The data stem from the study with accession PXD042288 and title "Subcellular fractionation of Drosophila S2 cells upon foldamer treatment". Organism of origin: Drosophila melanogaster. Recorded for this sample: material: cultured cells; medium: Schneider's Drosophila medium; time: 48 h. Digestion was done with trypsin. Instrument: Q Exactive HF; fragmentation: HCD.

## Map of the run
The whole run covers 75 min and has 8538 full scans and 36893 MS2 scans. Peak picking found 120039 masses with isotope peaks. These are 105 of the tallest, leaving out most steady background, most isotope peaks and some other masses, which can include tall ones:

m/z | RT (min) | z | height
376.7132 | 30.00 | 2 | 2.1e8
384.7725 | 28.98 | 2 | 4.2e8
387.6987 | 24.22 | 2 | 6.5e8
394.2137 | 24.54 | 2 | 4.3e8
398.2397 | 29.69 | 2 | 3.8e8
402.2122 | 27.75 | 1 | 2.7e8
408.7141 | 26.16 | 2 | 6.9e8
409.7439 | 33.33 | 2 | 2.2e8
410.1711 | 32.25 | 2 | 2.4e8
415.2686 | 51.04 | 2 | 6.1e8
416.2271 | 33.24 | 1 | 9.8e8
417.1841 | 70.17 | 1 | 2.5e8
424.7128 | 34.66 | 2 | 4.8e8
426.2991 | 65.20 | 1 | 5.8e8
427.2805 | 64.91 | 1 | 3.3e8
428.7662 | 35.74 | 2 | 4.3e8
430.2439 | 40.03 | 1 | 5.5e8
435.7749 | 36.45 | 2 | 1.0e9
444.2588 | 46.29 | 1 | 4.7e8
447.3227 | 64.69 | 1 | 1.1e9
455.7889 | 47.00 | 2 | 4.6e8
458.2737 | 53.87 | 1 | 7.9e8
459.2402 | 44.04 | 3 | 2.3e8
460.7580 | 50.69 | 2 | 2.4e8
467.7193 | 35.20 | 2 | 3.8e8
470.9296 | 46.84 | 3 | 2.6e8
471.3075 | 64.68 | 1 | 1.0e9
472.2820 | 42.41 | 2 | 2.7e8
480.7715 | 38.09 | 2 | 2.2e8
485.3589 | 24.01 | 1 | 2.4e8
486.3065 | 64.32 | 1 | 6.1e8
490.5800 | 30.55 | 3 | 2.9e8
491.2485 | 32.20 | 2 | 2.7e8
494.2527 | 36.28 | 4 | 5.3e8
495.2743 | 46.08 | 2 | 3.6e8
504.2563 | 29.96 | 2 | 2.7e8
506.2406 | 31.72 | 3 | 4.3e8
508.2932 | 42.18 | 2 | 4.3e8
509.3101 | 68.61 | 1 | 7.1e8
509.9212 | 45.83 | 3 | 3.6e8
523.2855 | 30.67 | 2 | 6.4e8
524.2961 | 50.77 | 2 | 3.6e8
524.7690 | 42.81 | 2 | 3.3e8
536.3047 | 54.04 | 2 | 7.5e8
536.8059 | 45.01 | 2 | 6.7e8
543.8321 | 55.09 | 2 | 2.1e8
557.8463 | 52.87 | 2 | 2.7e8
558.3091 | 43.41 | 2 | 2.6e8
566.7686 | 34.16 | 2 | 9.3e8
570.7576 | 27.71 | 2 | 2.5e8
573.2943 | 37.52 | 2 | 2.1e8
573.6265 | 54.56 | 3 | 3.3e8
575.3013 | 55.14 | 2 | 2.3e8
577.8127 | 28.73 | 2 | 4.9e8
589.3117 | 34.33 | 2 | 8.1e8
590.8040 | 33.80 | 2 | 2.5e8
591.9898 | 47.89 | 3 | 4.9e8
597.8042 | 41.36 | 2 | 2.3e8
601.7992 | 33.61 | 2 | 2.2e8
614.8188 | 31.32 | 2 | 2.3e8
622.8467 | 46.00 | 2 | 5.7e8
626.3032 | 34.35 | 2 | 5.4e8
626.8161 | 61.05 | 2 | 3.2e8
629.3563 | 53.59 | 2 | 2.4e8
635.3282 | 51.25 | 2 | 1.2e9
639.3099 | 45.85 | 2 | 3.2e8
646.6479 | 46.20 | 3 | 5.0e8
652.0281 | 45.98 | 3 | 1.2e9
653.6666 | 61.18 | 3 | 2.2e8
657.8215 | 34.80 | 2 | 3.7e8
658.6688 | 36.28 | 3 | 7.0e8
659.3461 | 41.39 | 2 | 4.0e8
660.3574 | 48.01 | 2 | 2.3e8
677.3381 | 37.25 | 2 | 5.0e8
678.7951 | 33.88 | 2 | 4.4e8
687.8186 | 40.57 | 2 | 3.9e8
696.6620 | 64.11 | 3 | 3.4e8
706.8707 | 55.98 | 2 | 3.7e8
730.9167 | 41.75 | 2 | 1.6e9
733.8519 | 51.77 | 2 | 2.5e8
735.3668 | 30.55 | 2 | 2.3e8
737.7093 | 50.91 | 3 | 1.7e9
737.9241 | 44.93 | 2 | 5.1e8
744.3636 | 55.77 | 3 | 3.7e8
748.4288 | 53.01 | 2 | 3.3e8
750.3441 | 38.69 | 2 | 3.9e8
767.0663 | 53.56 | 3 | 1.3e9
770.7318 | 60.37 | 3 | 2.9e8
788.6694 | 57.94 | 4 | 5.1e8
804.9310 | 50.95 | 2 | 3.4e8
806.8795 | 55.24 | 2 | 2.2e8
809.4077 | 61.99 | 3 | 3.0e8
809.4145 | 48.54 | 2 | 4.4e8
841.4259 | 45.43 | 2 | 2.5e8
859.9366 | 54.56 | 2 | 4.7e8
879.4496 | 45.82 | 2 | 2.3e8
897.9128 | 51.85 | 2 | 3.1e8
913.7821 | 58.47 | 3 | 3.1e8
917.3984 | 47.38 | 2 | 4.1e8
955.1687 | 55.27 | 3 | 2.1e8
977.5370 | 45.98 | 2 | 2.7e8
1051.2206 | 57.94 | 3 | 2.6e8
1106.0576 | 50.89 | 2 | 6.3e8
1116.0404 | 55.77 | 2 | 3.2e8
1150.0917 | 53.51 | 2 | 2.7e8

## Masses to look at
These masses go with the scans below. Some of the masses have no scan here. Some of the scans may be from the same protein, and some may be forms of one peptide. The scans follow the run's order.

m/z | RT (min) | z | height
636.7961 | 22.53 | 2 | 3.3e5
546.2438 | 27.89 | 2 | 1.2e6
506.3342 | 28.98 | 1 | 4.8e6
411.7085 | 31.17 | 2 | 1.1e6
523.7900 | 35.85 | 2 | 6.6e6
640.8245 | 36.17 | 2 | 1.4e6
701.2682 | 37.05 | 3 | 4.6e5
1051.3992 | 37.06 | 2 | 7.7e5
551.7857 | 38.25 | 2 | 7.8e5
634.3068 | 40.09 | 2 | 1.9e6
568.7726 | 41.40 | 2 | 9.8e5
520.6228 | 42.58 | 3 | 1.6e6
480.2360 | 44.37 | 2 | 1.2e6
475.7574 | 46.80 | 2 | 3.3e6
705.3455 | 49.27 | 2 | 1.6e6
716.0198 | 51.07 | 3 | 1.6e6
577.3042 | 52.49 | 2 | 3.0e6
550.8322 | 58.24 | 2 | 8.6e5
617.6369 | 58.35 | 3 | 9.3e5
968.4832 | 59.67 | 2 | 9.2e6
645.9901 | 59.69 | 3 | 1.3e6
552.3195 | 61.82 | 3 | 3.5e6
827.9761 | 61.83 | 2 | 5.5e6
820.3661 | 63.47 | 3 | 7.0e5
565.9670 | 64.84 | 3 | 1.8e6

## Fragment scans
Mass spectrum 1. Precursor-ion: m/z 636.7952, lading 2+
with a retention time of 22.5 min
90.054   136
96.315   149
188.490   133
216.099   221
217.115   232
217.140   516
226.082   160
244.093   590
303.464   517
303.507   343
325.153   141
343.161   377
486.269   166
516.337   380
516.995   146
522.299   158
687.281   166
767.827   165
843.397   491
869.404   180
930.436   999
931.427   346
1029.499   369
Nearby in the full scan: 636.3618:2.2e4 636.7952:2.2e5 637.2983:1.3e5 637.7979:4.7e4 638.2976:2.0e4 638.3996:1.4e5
Potential peptides:
1. NEVSGGNEGGGAPK (confidence 90%)
Peak annotations: 216.099 is a2, 226.082 is b2-H2O, 244.093 is b2, 325.153 is b3-H2O, 343.161 is b3, 486.269 is y6, 843.397 is y10, 930.436 is y11, 1029.499 is y12

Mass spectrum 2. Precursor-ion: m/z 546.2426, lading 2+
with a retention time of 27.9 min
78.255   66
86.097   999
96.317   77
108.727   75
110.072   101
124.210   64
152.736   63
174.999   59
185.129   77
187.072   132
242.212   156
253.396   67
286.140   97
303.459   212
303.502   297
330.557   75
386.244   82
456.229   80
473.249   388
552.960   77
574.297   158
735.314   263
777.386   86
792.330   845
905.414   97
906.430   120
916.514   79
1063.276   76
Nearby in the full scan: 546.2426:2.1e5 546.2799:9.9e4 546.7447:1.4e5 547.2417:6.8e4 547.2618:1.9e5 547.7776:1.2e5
Potential peptides:
1. ADIGC[+58.0055]TPGSGR (confidence 90%)
Peak annotations: 86.097 is immonium L/I, 187.072 is b2, 286.140 is int. DIG, 473.249 is y5, 574.297 is y6, 735.314 is y7, 792.330 is y8, 905.414 is y9

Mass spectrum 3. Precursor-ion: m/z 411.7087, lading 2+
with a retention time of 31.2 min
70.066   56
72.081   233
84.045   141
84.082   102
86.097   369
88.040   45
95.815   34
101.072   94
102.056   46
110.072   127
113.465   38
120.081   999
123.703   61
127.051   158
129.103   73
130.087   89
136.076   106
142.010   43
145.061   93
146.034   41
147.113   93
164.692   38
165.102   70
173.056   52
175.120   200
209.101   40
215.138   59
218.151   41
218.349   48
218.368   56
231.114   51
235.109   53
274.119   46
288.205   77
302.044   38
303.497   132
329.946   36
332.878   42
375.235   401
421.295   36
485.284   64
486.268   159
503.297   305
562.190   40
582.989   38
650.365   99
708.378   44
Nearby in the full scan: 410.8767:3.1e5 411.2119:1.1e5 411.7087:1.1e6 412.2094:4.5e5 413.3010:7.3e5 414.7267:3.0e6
Potential peptides:
1. GDFQSLR (confidence 99%)
Peak annotations: 84.045 is immonium Q-NH3, 86.097 is immonium L/I, 88.040 is immonium D, 101.072 is immonium Q, 120.081 is immonium F, 145.061 is a2, 173.056 is b2, 175.120 is y1, 288.205 is y2, 375.235 is y3, 485.284 is y4-H2O, 486.268 is y4-NH3, 503.297 is y4, 650.365 is y5

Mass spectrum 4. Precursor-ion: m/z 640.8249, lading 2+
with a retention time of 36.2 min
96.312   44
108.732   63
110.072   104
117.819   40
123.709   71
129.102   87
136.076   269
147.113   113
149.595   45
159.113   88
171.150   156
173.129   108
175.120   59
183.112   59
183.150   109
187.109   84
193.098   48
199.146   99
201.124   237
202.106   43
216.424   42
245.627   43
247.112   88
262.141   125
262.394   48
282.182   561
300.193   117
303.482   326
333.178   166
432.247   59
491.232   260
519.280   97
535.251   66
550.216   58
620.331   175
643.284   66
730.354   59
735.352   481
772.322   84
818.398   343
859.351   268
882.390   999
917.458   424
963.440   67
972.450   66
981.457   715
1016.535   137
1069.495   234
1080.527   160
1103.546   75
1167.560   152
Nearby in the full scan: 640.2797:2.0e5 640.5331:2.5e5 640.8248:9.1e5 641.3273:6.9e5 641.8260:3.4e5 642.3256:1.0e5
Potential peptides:
1. LSVVM[+15.9949]DTSVADK (confidence 99%)
Peak annotations: 129.102 is y1-H2O, 147.113 is y1, 159.113 is int. SV-CO, 171.150 is int. VV-CO, 173.129 is a2, 183.112 is b2-H2O, 187.109 is int. SV, 199.146 is int. VV, 201.124 is b2, 247.112 is int. VM[+15.9949], 262.141 is y2, 282.182 is b3-H2O, 300.193 is b3, 333.178 is y3, 432.247 is y4, 491.232 is y9 2+, 519.280 is y5, 620.331 is y6, 735.352 is y7, 882.390 is y8, 917.458 is y9-CH4SO, 963.440 is y9-H2O, 981.457 is y9, 1016.535 is y10-CH4SO, 1080.527 is y10, 1167.560 is y11

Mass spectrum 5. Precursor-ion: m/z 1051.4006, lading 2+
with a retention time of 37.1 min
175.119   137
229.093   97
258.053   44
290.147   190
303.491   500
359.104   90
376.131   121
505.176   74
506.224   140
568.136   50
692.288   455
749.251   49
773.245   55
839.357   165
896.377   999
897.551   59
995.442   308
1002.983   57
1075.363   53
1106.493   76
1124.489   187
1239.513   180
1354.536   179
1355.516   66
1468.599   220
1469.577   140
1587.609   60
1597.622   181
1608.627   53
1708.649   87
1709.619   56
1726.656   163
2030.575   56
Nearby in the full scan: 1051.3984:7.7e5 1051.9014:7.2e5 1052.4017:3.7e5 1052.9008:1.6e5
Potential peptides:
1. NNM[+15.9949]EENDDEVGFGETDDR (confidence 99%)
Peak annotations: 175.119 is y1, 229.093 is b2, 290.147 is y2, 359.104 is b3-NH3, 376.131 is b3, 505.176 is b4, 506.224 is y4, 692.288 is y6, 839.357 is y7, 896.377 is y8, 995.442 is y9, 1106.493 is y10-H2O, 1124.489 is y10, 1239.513 is y11, 1354.536 is y12, 1468.599 is y13, 1597.622 is y14, 1708.649 is y15-H2O, 1709.619 is y15-NH3, 1726.656 is y15

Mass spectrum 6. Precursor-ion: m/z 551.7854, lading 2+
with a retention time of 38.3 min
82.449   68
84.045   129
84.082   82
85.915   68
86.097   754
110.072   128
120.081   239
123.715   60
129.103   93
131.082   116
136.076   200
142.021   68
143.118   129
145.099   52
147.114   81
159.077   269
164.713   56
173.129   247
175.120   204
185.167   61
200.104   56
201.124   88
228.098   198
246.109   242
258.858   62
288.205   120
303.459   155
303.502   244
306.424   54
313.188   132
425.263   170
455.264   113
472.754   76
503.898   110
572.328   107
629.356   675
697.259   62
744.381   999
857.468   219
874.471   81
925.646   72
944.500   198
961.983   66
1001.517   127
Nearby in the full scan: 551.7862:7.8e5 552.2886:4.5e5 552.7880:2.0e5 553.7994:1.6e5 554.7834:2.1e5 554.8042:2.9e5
Potential peptides:
1. TGSIDGFHLR (confidence 99%)
Peak annotations: 86.097 is immonium L/I, 110.072 is immonium H, 120.081 is immonium F, 131.082 is a2, 159.077 is b2, 173.129 is int. SI-CO, 175.120 is y1, 201.124 is int. SI, 228.098 is b3-H2O, 246.109 is b3, 288.205 is y2, 425.263 is y3, 472.754 is y8 2+, 572.328 is y4, 629.356 is y5, 744.381 is y6, 857.468 is y7, 944.500 is y8, 1001.517 is y9

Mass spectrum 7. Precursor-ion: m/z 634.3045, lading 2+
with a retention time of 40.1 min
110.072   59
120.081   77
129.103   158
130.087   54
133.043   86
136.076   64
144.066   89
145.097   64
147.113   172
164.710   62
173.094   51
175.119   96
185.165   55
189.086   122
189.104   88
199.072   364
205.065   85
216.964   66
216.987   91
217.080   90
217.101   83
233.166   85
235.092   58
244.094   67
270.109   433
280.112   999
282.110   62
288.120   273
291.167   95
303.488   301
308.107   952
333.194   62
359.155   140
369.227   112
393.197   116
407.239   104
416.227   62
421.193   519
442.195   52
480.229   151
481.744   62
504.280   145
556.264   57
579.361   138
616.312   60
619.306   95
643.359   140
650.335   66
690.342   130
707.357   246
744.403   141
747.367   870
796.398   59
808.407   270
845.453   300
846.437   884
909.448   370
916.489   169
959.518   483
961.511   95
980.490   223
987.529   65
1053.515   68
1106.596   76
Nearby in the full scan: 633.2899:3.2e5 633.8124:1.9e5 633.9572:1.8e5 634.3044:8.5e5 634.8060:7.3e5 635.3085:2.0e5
Potential peptides:
1. DTAATTGGIM[+15.9949]WK (confidence 99%)
Peak annotations: 129.103 is y1-H2O, 130.087 is y1-NH3, 147.113 is y1, 189.086 is a2, 199.072 is b2-H2O, 217.080 is b2, 270.109 is b3-H2O, 288.120 is b3, 333.194 is y2, 359.155 is b4, 416.227 is y3-CH4SO, 442.195 is b5-H2O, 480.229 is y3, 481.744 is y9-H2O 2+, 643.359 is y6-CH4SO, 650.335 is y5, 707.357 is y6, 744.403 is y7-CH4SO, 808.407 is y7, 845.453 is y8-CH4SO, 909.448 is y8, 916.489 is y9-CH4SO, 980.490 is y9, 987.529 is y10-CH4SO

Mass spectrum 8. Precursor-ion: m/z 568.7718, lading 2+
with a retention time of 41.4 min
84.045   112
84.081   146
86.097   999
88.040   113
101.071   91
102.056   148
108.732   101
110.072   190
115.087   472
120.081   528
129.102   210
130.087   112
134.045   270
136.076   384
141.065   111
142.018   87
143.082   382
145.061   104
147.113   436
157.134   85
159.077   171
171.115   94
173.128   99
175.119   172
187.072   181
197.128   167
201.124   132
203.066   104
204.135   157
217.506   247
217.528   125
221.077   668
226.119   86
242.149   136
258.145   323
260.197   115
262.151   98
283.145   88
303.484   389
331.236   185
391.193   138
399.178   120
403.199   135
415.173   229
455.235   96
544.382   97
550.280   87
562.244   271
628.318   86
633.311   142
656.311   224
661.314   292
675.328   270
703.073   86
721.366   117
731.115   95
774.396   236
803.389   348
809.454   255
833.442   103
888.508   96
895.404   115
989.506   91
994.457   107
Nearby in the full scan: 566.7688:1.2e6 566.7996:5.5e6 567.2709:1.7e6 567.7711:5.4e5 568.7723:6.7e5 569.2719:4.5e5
Potential peptides:
1. AAVYNHFISD (confidence 99%)
Peak annotations: 86.097 is immonium L/I, 88.040 is immonium D, 110.072 is immonium H, 115.087 is a2, 120.081 is immonium F, 134.045 is y1, 136.076 is immonium Y, 143.082 is b2, 203.066 is y2-H2O, 221.077 is y2, 242.149 is b3, 399.178 is int. NHF, 415.173 is int. YNH, 562.244 is int. YNHF, 628.318 is a6, 656.311 is b6, 803.389 is b7, 895.404 is y7, 994.457 is y8

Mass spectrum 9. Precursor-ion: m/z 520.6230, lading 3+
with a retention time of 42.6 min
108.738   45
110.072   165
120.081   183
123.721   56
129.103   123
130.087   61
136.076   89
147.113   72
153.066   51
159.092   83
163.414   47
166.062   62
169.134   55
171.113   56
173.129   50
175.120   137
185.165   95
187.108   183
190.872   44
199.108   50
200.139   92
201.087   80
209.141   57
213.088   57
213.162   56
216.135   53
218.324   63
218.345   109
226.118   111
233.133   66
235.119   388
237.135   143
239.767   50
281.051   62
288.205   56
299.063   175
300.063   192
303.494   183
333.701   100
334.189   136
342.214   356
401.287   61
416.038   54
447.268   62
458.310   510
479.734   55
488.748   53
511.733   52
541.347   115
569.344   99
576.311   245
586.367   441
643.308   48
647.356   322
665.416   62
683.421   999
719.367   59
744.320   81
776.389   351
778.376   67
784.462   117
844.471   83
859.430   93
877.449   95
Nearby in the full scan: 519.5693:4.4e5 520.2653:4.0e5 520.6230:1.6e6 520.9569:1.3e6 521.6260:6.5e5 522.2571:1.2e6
Potential peptides:
1. PHVLEAETPQGLIR (confidence 99%)
Peak annotations: 110.072 is immonium H, 171.113 is int. GL, 175.120 is y1, 199.108 is int. TP, 201.087 is int. EA, 209.141 is int. HV-CO, 226.118 is int. PQ, 235.119 is b2, 237.135 is int. HV, 288.205 is y2, 333.701 is y6-NH3 2+, 334.189 is b3, 342.214 is y6 2+, 401.287 is y3, 447.268 is b4, 458.310 is y4, 569.344 is y5-NH3, 576.311 is b5, 586.367 is y5, 647.356 is b6, 683.421 is y6, 776.389 is b7, 784.462 is y7, 859.430 is b8-H2O, 877.449 is b8

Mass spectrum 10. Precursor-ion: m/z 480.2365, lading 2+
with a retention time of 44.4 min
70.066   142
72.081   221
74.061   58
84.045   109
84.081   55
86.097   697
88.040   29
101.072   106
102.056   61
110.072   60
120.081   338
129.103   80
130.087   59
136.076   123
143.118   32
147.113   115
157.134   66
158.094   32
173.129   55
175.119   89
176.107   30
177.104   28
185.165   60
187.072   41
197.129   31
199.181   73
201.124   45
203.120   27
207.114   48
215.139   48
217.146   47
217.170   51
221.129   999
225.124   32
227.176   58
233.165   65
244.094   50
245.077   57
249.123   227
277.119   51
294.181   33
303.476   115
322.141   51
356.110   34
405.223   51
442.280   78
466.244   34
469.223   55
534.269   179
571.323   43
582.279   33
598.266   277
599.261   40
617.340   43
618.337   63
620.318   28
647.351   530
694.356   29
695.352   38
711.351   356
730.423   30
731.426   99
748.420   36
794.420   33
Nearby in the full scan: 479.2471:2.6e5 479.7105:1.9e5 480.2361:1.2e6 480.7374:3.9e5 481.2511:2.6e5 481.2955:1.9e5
Potential peptides:
1. TFIEM[+15.9949]FR (confidence 99%)
Peak annotations: 74.061 is a1, 84.045 is immonium E-H2O, 86.097 is immonium L/I, 102.056 is immonium E, 120.081 is immonium F, 158.094 is y1-NH3, 175.119 is y1, 221.129 is a2, 249.123 is b2, 405.223 is y3-CH4SO, 469.223 is y3, 534.269 is y4-CH4SO, 598.266 is y4, 647.351 is y5-CH4SO, 711.351 is y5, 794.420 is y6-CH4SO

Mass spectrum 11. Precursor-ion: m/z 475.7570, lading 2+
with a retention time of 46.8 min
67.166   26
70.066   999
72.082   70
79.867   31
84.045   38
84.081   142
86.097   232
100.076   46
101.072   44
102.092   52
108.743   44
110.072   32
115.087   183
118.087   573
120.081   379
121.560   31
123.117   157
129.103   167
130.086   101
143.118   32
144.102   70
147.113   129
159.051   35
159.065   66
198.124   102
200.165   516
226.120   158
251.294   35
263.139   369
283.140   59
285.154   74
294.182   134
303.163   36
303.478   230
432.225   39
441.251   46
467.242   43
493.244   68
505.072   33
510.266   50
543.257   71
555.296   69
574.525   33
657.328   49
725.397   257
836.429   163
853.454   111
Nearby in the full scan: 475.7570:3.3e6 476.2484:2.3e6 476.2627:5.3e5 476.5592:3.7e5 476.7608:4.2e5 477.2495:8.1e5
Potential peptides:
1. PQGLNFFK (confidence 99%)
Peak annotations: 70.066 is immonium P, 84.045 is immonium Q-NH3, 84.081 is immonium K-NH3, 86.097 is immonium L/I, 101.072 is immonium Q, 120.081 is immonium F, 129.103 is y1-H2O, 130.086 is y1-NH3, 147.113 is y1, 198.124 is a2, 226.120 is b2, 283.140 is b3, 285.154 is int. GLN, 294.182 is y2, 432.225 is int. GLNF, 441.251 is y3, 467.242 is p-NH3 2+, 493.244 is b5-NH3, 510.266 is b5, 555.296 is y4, 657.328 is b6, 725.397 is y6, 836.429 is y7-NH3, 853.454 is y7

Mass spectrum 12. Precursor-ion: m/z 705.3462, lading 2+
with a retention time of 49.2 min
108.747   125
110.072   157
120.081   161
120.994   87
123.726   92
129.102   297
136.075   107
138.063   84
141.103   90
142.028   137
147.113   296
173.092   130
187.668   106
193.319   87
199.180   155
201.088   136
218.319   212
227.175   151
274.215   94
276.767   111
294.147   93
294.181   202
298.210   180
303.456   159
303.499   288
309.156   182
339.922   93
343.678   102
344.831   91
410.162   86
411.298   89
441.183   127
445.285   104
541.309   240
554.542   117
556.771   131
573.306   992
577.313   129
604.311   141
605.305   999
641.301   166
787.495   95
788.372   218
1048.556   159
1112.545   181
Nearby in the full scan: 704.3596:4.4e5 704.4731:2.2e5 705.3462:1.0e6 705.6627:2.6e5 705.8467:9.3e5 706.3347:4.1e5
Potential peptides:
1. EAPPNLFSIM[+15.9949]M[+15.9949]K (confidence 99%)
Peak annotations: 120.081 is immonium F, 129.102 is y1-H2O, 147.113 is y1, 173.092 is a2, 201.088 is b2, 294.147 is y2, 309.156 is int. PPN, 441.183 is y3, 556.771 is y9 2+, 573.306 is y10-CH4SO 2+, 604.311 is b6-H2O, 605.305 is y10 2+, 641.301 is y5, 788.372 is y6, 1048.556 is y9-CH4SO, 1112.545 is y9

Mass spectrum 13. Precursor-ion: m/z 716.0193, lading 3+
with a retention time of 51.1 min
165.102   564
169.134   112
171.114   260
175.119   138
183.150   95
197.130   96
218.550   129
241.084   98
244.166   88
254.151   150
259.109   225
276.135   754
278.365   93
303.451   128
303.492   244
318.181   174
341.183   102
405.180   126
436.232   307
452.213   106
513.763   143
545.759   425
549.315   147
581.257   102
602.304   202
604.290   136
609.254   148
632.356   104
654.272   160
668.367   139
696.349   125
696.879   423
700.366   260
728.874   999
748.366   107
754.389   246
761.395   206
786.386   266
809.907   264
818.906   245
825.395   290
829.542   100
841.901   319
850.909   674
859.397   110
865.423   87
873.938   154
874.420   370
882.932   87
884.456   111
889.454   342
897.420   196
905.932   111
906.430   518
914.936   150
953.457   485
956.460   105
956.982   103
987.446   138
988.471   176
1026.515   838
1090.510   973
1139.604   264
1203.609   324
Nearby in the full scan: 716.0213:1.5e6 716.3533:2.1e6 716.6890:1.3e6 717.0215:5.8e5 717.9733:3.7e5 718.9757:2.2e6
Potential peptides:
1. GIFQEDGPVIHQEM[+15.9949]IGGFR (confidence 99%)
Peak annotations: 169.134 is int. PV-CO, 171.114 is b2, 175.119 is y1, 197.130 is int. PV, 254.151 is int. GPV, 276.135 is int. FQ, 318.181 is b3, 405.180 is int. FQE, 436.232 is y4, 513.763 is y9-CH4SO 2+, 545.759 is y9 2+, 549.315 is y5, 602.304 is y10 2+, 632.356 is y6-CH4SO, 668.367 is y12-CH4SO 2+, 696.349 is y6, 696.879 is y13-CH4SO 2+, 700.366 is y12 2+, 728.874 is y13 2+, 754.389 is y14-CH4SO 2+, 761.395 is y7-CH4SO, 786.386 is y14 2+, 818.906 is y15-CH4SO 2+, 825.395 is y7, 841.901 is y15-H2O 2+, 850.909 is y15 2+, 889.454 is y8-CH4SO, 905.932 is y16-H2O 2+, 906.430 is y16-NH3 2+, 914.936 is y16 2+, 953.457 is y8, 988.471 is y17 2+, 1026.515 is y9-CH4SO, 1090.510 is y9, 1139.604 is y10-CH4SO, 1203.609 is y10

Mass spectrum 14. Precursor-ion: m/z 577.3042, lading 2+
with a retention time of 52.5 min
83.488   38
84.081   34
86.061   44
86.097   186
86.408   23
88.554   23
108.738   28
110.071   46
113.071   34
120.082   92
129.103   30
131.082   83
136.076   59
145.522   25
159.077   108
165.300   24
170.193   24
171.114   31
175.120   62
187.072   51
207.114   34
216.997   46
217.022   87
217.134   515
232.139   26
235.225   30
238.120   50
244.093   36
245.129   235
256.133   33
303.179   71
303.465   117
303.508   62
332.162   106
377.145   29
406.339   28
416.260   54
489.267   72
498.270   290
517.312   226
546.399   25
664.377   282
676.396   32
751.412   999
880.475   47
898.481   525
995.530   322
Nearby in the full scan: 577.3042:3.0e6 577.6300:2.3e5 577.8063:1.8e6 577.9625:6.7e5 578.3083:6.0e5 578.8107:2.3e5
Potential peptides:
1. GTPFSFTLGAR (confidence 99%)
Peak annotations: 86.097 is immonium L/I, 120.082 is immonium F, 131.082 is a2, 159.077 is b2, 171.114 is int. LG, 175.120 is y1, 217.134 is int. PF-CO, 238.120 is b3-H2O, 245.129 is int. PF, 256.133 is b3, 303.179 is y3, 332.162 is int. PFS, 416.260 is y4, 489.267 is y9-H2O 2+, 498.270 is y9 2+, 517.312 is y5, 664.377 is y6, 751.412 is y7, 880.475 is y8-H2O, 898.481 is y8, 995.530 is y9

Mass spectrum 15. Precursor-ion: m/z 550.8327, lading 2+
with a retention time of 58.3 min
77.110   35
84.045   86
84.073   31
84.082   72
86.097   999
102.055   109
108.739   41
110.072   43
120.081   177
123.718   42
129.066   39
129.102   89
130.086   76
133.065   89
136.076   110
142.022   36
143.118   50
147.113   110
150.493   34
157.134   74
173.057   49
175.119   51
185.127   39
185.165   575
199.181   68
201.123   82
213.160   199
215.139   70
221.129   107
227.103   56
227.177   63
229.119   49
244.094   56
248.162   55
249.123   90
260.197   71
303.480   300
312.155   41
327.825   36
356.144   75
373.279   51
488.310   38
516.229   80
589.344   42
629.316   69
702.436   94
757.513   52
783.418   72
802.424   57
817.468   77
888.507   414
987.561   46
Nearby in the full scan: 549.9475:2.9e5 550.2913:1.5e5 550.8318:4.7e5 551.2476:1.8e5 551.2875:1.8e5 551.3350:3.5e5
Potential peptides:
1. LVADLTDLIK (confidence 99%)
Peak annotations: 84.082 is immonium K-NH3, 86.097 is immonium L/I, 129.102 is y1-H2O, 130.086 is y1-NH3, 147.113 is y1, 185.165 is a2, 199.181 is int. LI-CO, 201.123 is int. DL-CO, 213.160 is b2, 215.139 is int. LT, 227.177 is int. LI, 229.119 is int. DL, 260.197 is y2, 373.279 is y3, 488.310 is y4, 589.344 is y5, 702.436 is y6, 817.468 is y7, 888.507 is y8, 987.561 is y9

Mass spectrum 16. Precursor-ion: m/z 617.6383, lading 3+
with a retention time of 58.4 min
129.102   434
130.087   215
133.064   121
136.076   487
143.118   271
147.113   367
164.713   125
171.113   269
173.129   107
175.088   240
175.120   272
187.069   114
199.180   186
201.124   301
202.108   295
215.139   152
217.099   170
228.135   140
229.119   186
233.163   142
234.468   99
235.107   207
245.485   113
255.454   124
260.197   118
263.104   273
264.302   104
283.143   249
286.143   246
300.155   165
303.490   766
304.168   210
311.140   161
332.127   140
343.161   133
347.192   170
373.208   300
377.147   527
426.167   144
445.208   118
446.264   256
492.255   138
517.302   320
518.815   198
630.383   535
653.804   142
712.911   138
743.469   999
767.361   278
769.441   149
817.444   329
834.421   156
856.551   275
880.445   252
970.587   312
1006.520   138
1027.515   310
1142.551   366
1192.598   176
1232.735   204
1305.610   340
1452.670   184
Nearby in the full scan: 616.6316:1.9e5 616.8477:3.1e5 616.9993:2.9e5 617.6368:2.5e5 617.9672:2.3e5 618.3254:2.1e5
Potential peptides:
1. VADIFYDFIEQHPEK (confidence 99%)
Peak annotations: 129.102 is y1-H2O, 130.087 is y1-NH3, 136.076 is immonium Y, 143.118 is a2, 147.113 is y1, 171.113 is b2, 286.143 is b3, 300.155 is int. ADI, 373.208 is y3, 426.167 is int. FYD, 492.255 is y4-H2O, 767.361 is y6, 880.445 is y7, 1027.515 is y8, 1142.551 is y9, 1305.610 is y10, 1452.670 is y11
Probable co-eluting peptide: FDNILLAVAEK (2+, m/z 616.85): 263.104 is b2, 347.192 is y3, 377.147 is b3, 446.264 is y4, 630.383 is y6, 743.469 is y7, 856.551 is y8, 970.587 is y9

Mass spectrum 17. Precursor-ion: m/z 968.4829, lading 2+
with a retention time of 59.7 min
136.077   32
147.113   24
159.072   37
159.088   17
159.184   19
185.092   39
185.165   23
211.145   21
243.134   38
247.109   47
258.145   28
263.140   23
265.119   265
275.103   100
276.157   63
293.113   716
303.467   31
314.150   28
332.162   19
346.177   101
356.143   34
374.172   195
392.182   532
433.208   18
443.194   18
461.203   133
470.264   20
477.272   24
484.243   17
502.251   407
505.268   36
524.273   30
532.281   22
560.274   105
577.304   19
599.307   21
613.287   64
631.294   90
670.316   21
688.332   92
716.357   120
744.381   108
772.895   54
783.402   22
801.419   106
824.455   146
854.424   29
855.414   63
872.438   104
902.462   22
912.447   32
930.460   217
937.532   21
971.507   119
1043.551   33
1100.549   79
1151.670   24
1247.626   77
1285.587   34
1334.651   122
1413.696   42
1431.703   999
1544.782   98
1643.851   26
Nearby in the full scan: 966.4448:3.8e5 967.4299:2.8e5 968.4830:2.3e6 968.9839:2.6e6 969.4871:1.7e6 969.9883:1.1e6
Potential peptides:
1. EYVLPSFEVQLEPEEK (confidence 99%)
Peak annotations: 136.077 is immonium Y, 147.113 is y1, 185.092 is int. PS, 211.145 is int. LP, 243.134 is int. LE, 258.145 is y2-H2O, 263.140 is int. YV, 265.119 is a2, 275.103 is b2-H2O, 276.157 is y2, 293.113 is b2, 314.150 is int. PSF-H2O, 332.162 is int. PSF, 356.143 is int. EPE, 374.172 is b3-H2O, 392.182 is b3, 461.203 is int. PSFE, 470.264 is int. EVQL, 477.272 is a4, 484.243 is y4-H2O, 502.251 is y4, 505.268 is b4, 560.274 is int. PSFEV, 613.287 is y5-H2O, 631.294 is y5, 688.332 is int. PSFEVQ, 716.357 is y12 2+, 744.381 is y6, 772.895 is y13 2+, 854.424 is y7-H2O, 855.414 is y7-NH3, 872.438 is y7, 971.507 is y8, 1100.549 is y9, 1247.626 is y10, 1334.651 is y11, 1413.696 is y12-H2O, 1431.703 is y12, 1544.782 is y13, 1643.851 is y14

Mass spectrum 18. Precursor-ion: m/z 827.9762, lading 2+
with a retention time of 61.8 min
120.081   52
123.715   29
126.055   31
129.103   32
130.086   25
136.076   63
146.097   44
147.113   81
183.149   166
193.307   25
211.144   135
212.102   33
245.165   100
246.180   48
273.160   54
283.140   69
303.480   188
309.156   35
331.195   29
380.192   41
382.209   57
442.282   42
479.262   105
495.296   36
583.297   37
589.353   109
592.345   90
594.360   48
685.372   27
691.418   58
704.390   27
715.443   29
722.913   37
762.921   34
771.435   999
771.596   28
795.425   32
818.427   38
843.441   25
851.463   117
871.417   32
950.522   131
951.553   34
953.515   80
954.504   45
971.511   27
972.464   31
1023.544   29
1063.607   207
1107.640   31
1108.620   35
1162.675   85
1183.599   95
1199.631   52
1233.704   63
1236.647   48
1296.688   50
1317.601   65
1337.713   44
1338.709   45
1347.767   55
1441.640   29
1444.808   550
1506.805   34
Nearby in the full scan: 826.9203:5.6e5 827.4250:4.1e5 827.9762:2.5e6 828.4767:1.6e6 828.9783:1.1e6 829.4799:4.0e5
Potential peptides:
1. IPPNAVLVFDTELVK (confidence 99%)
Peak annotations: 120.081 is immonium F, 129.103 is y1-H2O, 130.086 is y1-NH3, 147.113 is y1, 183.149 is a2, 211.144 is b2, 212.102 is int. PN, 246.180 is y2, 283.140 is int. PNA, 309.156 is int. PPN, 380.192 is int. PPNA, 382.209 is int. PNAV, 479.262 is int. PPNAV, 495.296 is int. PNAVL, 589.353 is y5, 592.345 is b6, 594.360 is int. PNAVLV, 704.390 is y6, 722.913 is y13 2+, 762.921 is y14-NH3 2+, 771.435 is y14 2+, 851.463 is y7, 950.522 is y8, 951.553 is b9, 1063.607 is y9, 1162.675 is y10, 1233.704 is y11, 1296.688 is b12, 1347.767 is y12, 1444.808 is y13

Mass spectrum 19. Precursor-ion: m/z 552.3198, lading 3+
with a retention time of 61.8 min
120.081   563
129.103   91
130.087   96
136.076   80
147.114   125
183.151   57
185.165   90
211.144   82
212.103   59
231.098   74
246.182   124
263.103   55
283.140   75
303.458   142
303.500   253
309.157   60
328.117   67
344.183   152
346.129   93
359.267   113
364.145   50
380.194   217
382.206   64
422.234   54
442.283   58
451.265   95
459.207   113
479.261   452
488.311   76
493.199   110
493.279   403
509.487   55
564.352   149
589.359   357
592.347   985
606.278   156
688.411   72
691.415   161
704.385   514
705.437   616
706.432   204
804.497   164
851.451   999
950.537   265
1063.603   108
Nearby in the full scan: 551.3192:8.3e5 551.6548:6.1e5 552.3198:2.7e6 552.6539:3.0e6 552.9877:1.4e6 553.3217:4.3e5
The same neutral mass as scan 18, in a different charge state and at about the same time. Shared peaks include that scan's b6, y1, y2, y5, y6, y7, y8 and y9.
Potential peptides:
1. IPPNAVLVFDTELVK (confidence 99%)
Peak annotations: 120.081 is immonium F, 129.103 is y1-H2O, 130.087 is y1-NH3, 147.114 is y1, 183.151 is a2, 211.144 is b2, 212.103 is int. PN, 231.098 is int. TE, 246.182 is y2, 263.103 is int. FD, 283.140 is int. PNA, 309.157 is int. PPN, 344.183 is y6-NH3 2+, 359.267 is y3, 380.194 is int. PPNA, 459.207 is int. DTEL, 479.261 is int. PPNAV, 488.311 is y4, 493.279 is b5, 564.352 is a6, 589.359 is y5, 592.347 is b6, 688.411 is b7-NH3, 704.385 is y6, 705.437 is b7, 804.497 is b8, 851.451 is y7, 950.537 is y8, 1063.603 is y9

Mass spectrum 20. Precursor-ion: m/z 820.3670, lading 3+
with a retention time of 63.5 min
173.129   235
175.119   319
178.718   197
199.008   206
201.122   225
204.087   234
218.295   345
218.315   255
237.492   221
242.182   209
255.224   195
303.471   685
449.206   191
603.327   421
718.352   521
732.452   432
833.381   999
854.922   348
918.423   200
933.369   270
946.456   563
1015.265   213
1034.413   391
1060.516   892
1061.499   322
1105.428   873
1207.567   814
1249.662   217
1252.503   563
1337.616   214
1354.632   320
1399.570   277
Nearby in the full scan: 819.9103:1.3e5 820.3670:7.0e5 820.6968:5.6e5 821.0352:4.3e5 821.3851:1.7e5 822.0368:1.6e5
Potential peptides:
1. ERDTDNSDTAFFNLDDWLER (confidence 99%)
Peak annotations: 175.119 is y1, 603.327 is y4, 718.352 is y5, 833.381 is y6, 933.369 is b8, 946.456 is y7, 1034.413 is b9, 1060.516 is y8, 1105.428 is b10, 1207.567 is y9, 1252.503 is b11, 1337.616 is y10-NH3, 1354.632 is y10, 1399.570 is b12

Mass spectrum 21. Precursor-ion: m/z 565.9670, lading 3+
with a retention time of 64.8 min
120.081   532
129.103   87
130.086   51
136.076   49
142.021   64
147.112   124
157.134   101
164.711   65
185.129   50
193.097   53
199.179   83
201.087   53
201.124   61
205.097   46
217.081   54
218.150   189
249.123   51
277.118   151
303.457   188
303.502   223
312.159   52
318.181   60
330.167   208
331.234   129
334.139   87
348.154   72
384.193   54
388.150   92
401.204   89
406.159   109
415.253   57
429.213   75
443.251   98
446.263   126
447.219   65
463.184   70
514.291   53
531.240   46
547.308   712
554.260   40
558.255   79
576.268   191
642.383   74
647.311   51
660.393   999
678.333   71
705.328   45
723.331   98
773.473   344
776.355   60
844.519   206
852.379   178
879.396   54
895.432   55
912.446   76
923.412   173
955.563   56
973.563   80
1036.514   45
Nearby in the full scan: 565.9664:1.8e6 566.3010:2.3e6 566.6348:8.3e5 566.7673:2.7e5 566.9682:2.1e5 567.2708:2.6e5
Potential peptides:
1. LGFEEFEALLTDIAK (confidence 99%)
Peak annotations: 120.081 is immonium F, 129.103 is y1-H2O, 130.086 is y1-NH3, 147.112 is y1, 157.134 is int. AL-CO, 185.129 is int. AL, 201.087 is int. EA, 201.124 is y2-NH3, 205.097 is int. GF, 217.081 is int. TD, 218.150 is y2, 249.123 is int. FE-CO, 277.118 is int. FE, 318.181 is b3, 330.167 is int. LTD, 331.234 is y3, 334.139 is int. GFE, 348.154 is int. FEA, 388.150 is int. FEE-H2O, 401.204 is int. TDIA, 406.159 is int. FEE, 429.213 is b4-H2O, 443.251 is int. LLTD, 446.263 is y4, 447.219 is b4, 463.184 is int. GFEE, 547.308 is y5, 558.255 is b5-H2O, 576.268 is b5, 642.383 is y6-H2O, 660.393 is y6, 705.328 is b6-H2O, 723.331 is b6, 773.473 is y7, 844.519 is y8, 852.379 is b7, 923.412 is b8, 955.563 is y9-H2O, 973.563 is y9, 1036.514 is b9

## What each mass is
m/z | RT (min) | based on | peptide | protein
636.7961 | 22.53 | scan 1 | NEVSGGNEGGGAPK | CalpB
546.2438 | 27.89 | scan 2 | ADIGC[+58.0055]TPGSGR | C3 of Bos taurus, a contaminant
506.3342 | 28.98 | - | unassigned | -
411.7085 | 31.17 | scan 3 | GDFQSLR | CalpB
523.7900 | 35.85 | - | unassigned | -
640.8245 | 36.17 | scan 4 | LSVVM[+15.9949]DTSVADK | VhaAC45
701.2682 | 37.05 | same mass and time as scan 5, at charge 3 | NNM[+15.9949]EENDDEVGFGETDDR | CalpB
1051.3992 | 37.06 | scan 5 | NNM[+15.9949]EENDDEVGFGETDDR | CalpB
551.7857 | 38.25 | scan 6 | TGSIDGFHLR | CalpB
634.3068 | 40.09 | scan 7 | DTAATTGGIM[+15.9949]WK | VhaAC45
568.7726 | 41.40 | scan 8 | AAVYNHFISD | C3 of Bos taurus, a contaminant
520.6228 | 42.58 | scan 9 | PHVLEAETPQGLIR | CalpB
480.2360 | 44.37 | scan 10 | TFIEM[+15.9949]FR | CalpB
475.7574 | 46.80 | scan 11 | PQGLNFFK | CalpB
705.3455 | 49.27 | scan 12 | EAPPNLFSIM[+15.9949]M[+15.9949]K | CalpB
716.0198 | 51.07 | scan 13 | GIFQEDGPVIHQEM[+15.9949]IGGFR | C3 of Bos taurus, a contaminant
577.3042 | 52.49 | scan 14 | GTPFSFTLGAR | peptidylprolyl isomerase (Q9VGK3)
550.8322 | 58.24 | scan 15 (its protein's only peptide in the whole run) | LVADLTDLIK | Ubr3 (rests on one peptide)
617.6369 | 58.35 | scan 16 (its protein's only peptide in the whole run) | VADIFYDFIEQHPEK | Drep4 (rests on one peptide)
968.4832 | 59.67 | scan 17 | EYVLPSFEVQLEPEEK | C3 of Bos taurus, a contaminant
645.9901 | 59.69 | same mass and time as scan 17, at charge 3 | EYVLPSFEVQLEPEEK | C3 of Bos taurus, a contaminant
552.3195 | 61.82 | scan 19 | IPPNAVLVFDTELVK | peptidylprolyl isomerase (Q9VGK3)
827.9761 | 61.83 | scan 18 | IPPNAVLVFDTELVK | peptidylprolyl isomerase (Q9VGK3)
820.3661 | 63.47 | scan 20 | ERDTDNSDTAFFNLDDWLER | CalpB
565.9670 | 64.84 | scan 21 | LGFEEFEALLTDIAK | CalpB

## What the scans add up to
- Scans 1, 3, 5, 6, 9, 10, 11, 12, 20 and 21: 10 peptides of Calpain-B (CalpB, Q9VT65). These scans cover residues 29-42, 244-250, 428-439, 455-468, 661-668, 721-738, 816-830, 843-852 and 895-921 of its 925 residues.
- Scans 2, 8, 13 and 17: 4 peptides of Complement C3 (C3, Q2UVX4, Bos taurus), a common contaminant. These scans cover residues 225-240, 621-631, 913-922 and 1115-1133 of its 1661 residues.
- Scans 4 and 7: 2 peptides of V-type proton ATPase subunit S1 (VhaAC45, Q7JR49). These scans cover residues 186-197 and 231-242 of its 379 residues.
- Scans 14, 18 and 19: 2 peptides of peptidylprolyl isomerase (Dmel\CG14715, Q9VGK3). These scans cover residues 65-75 and 114-128 of its 138 residues.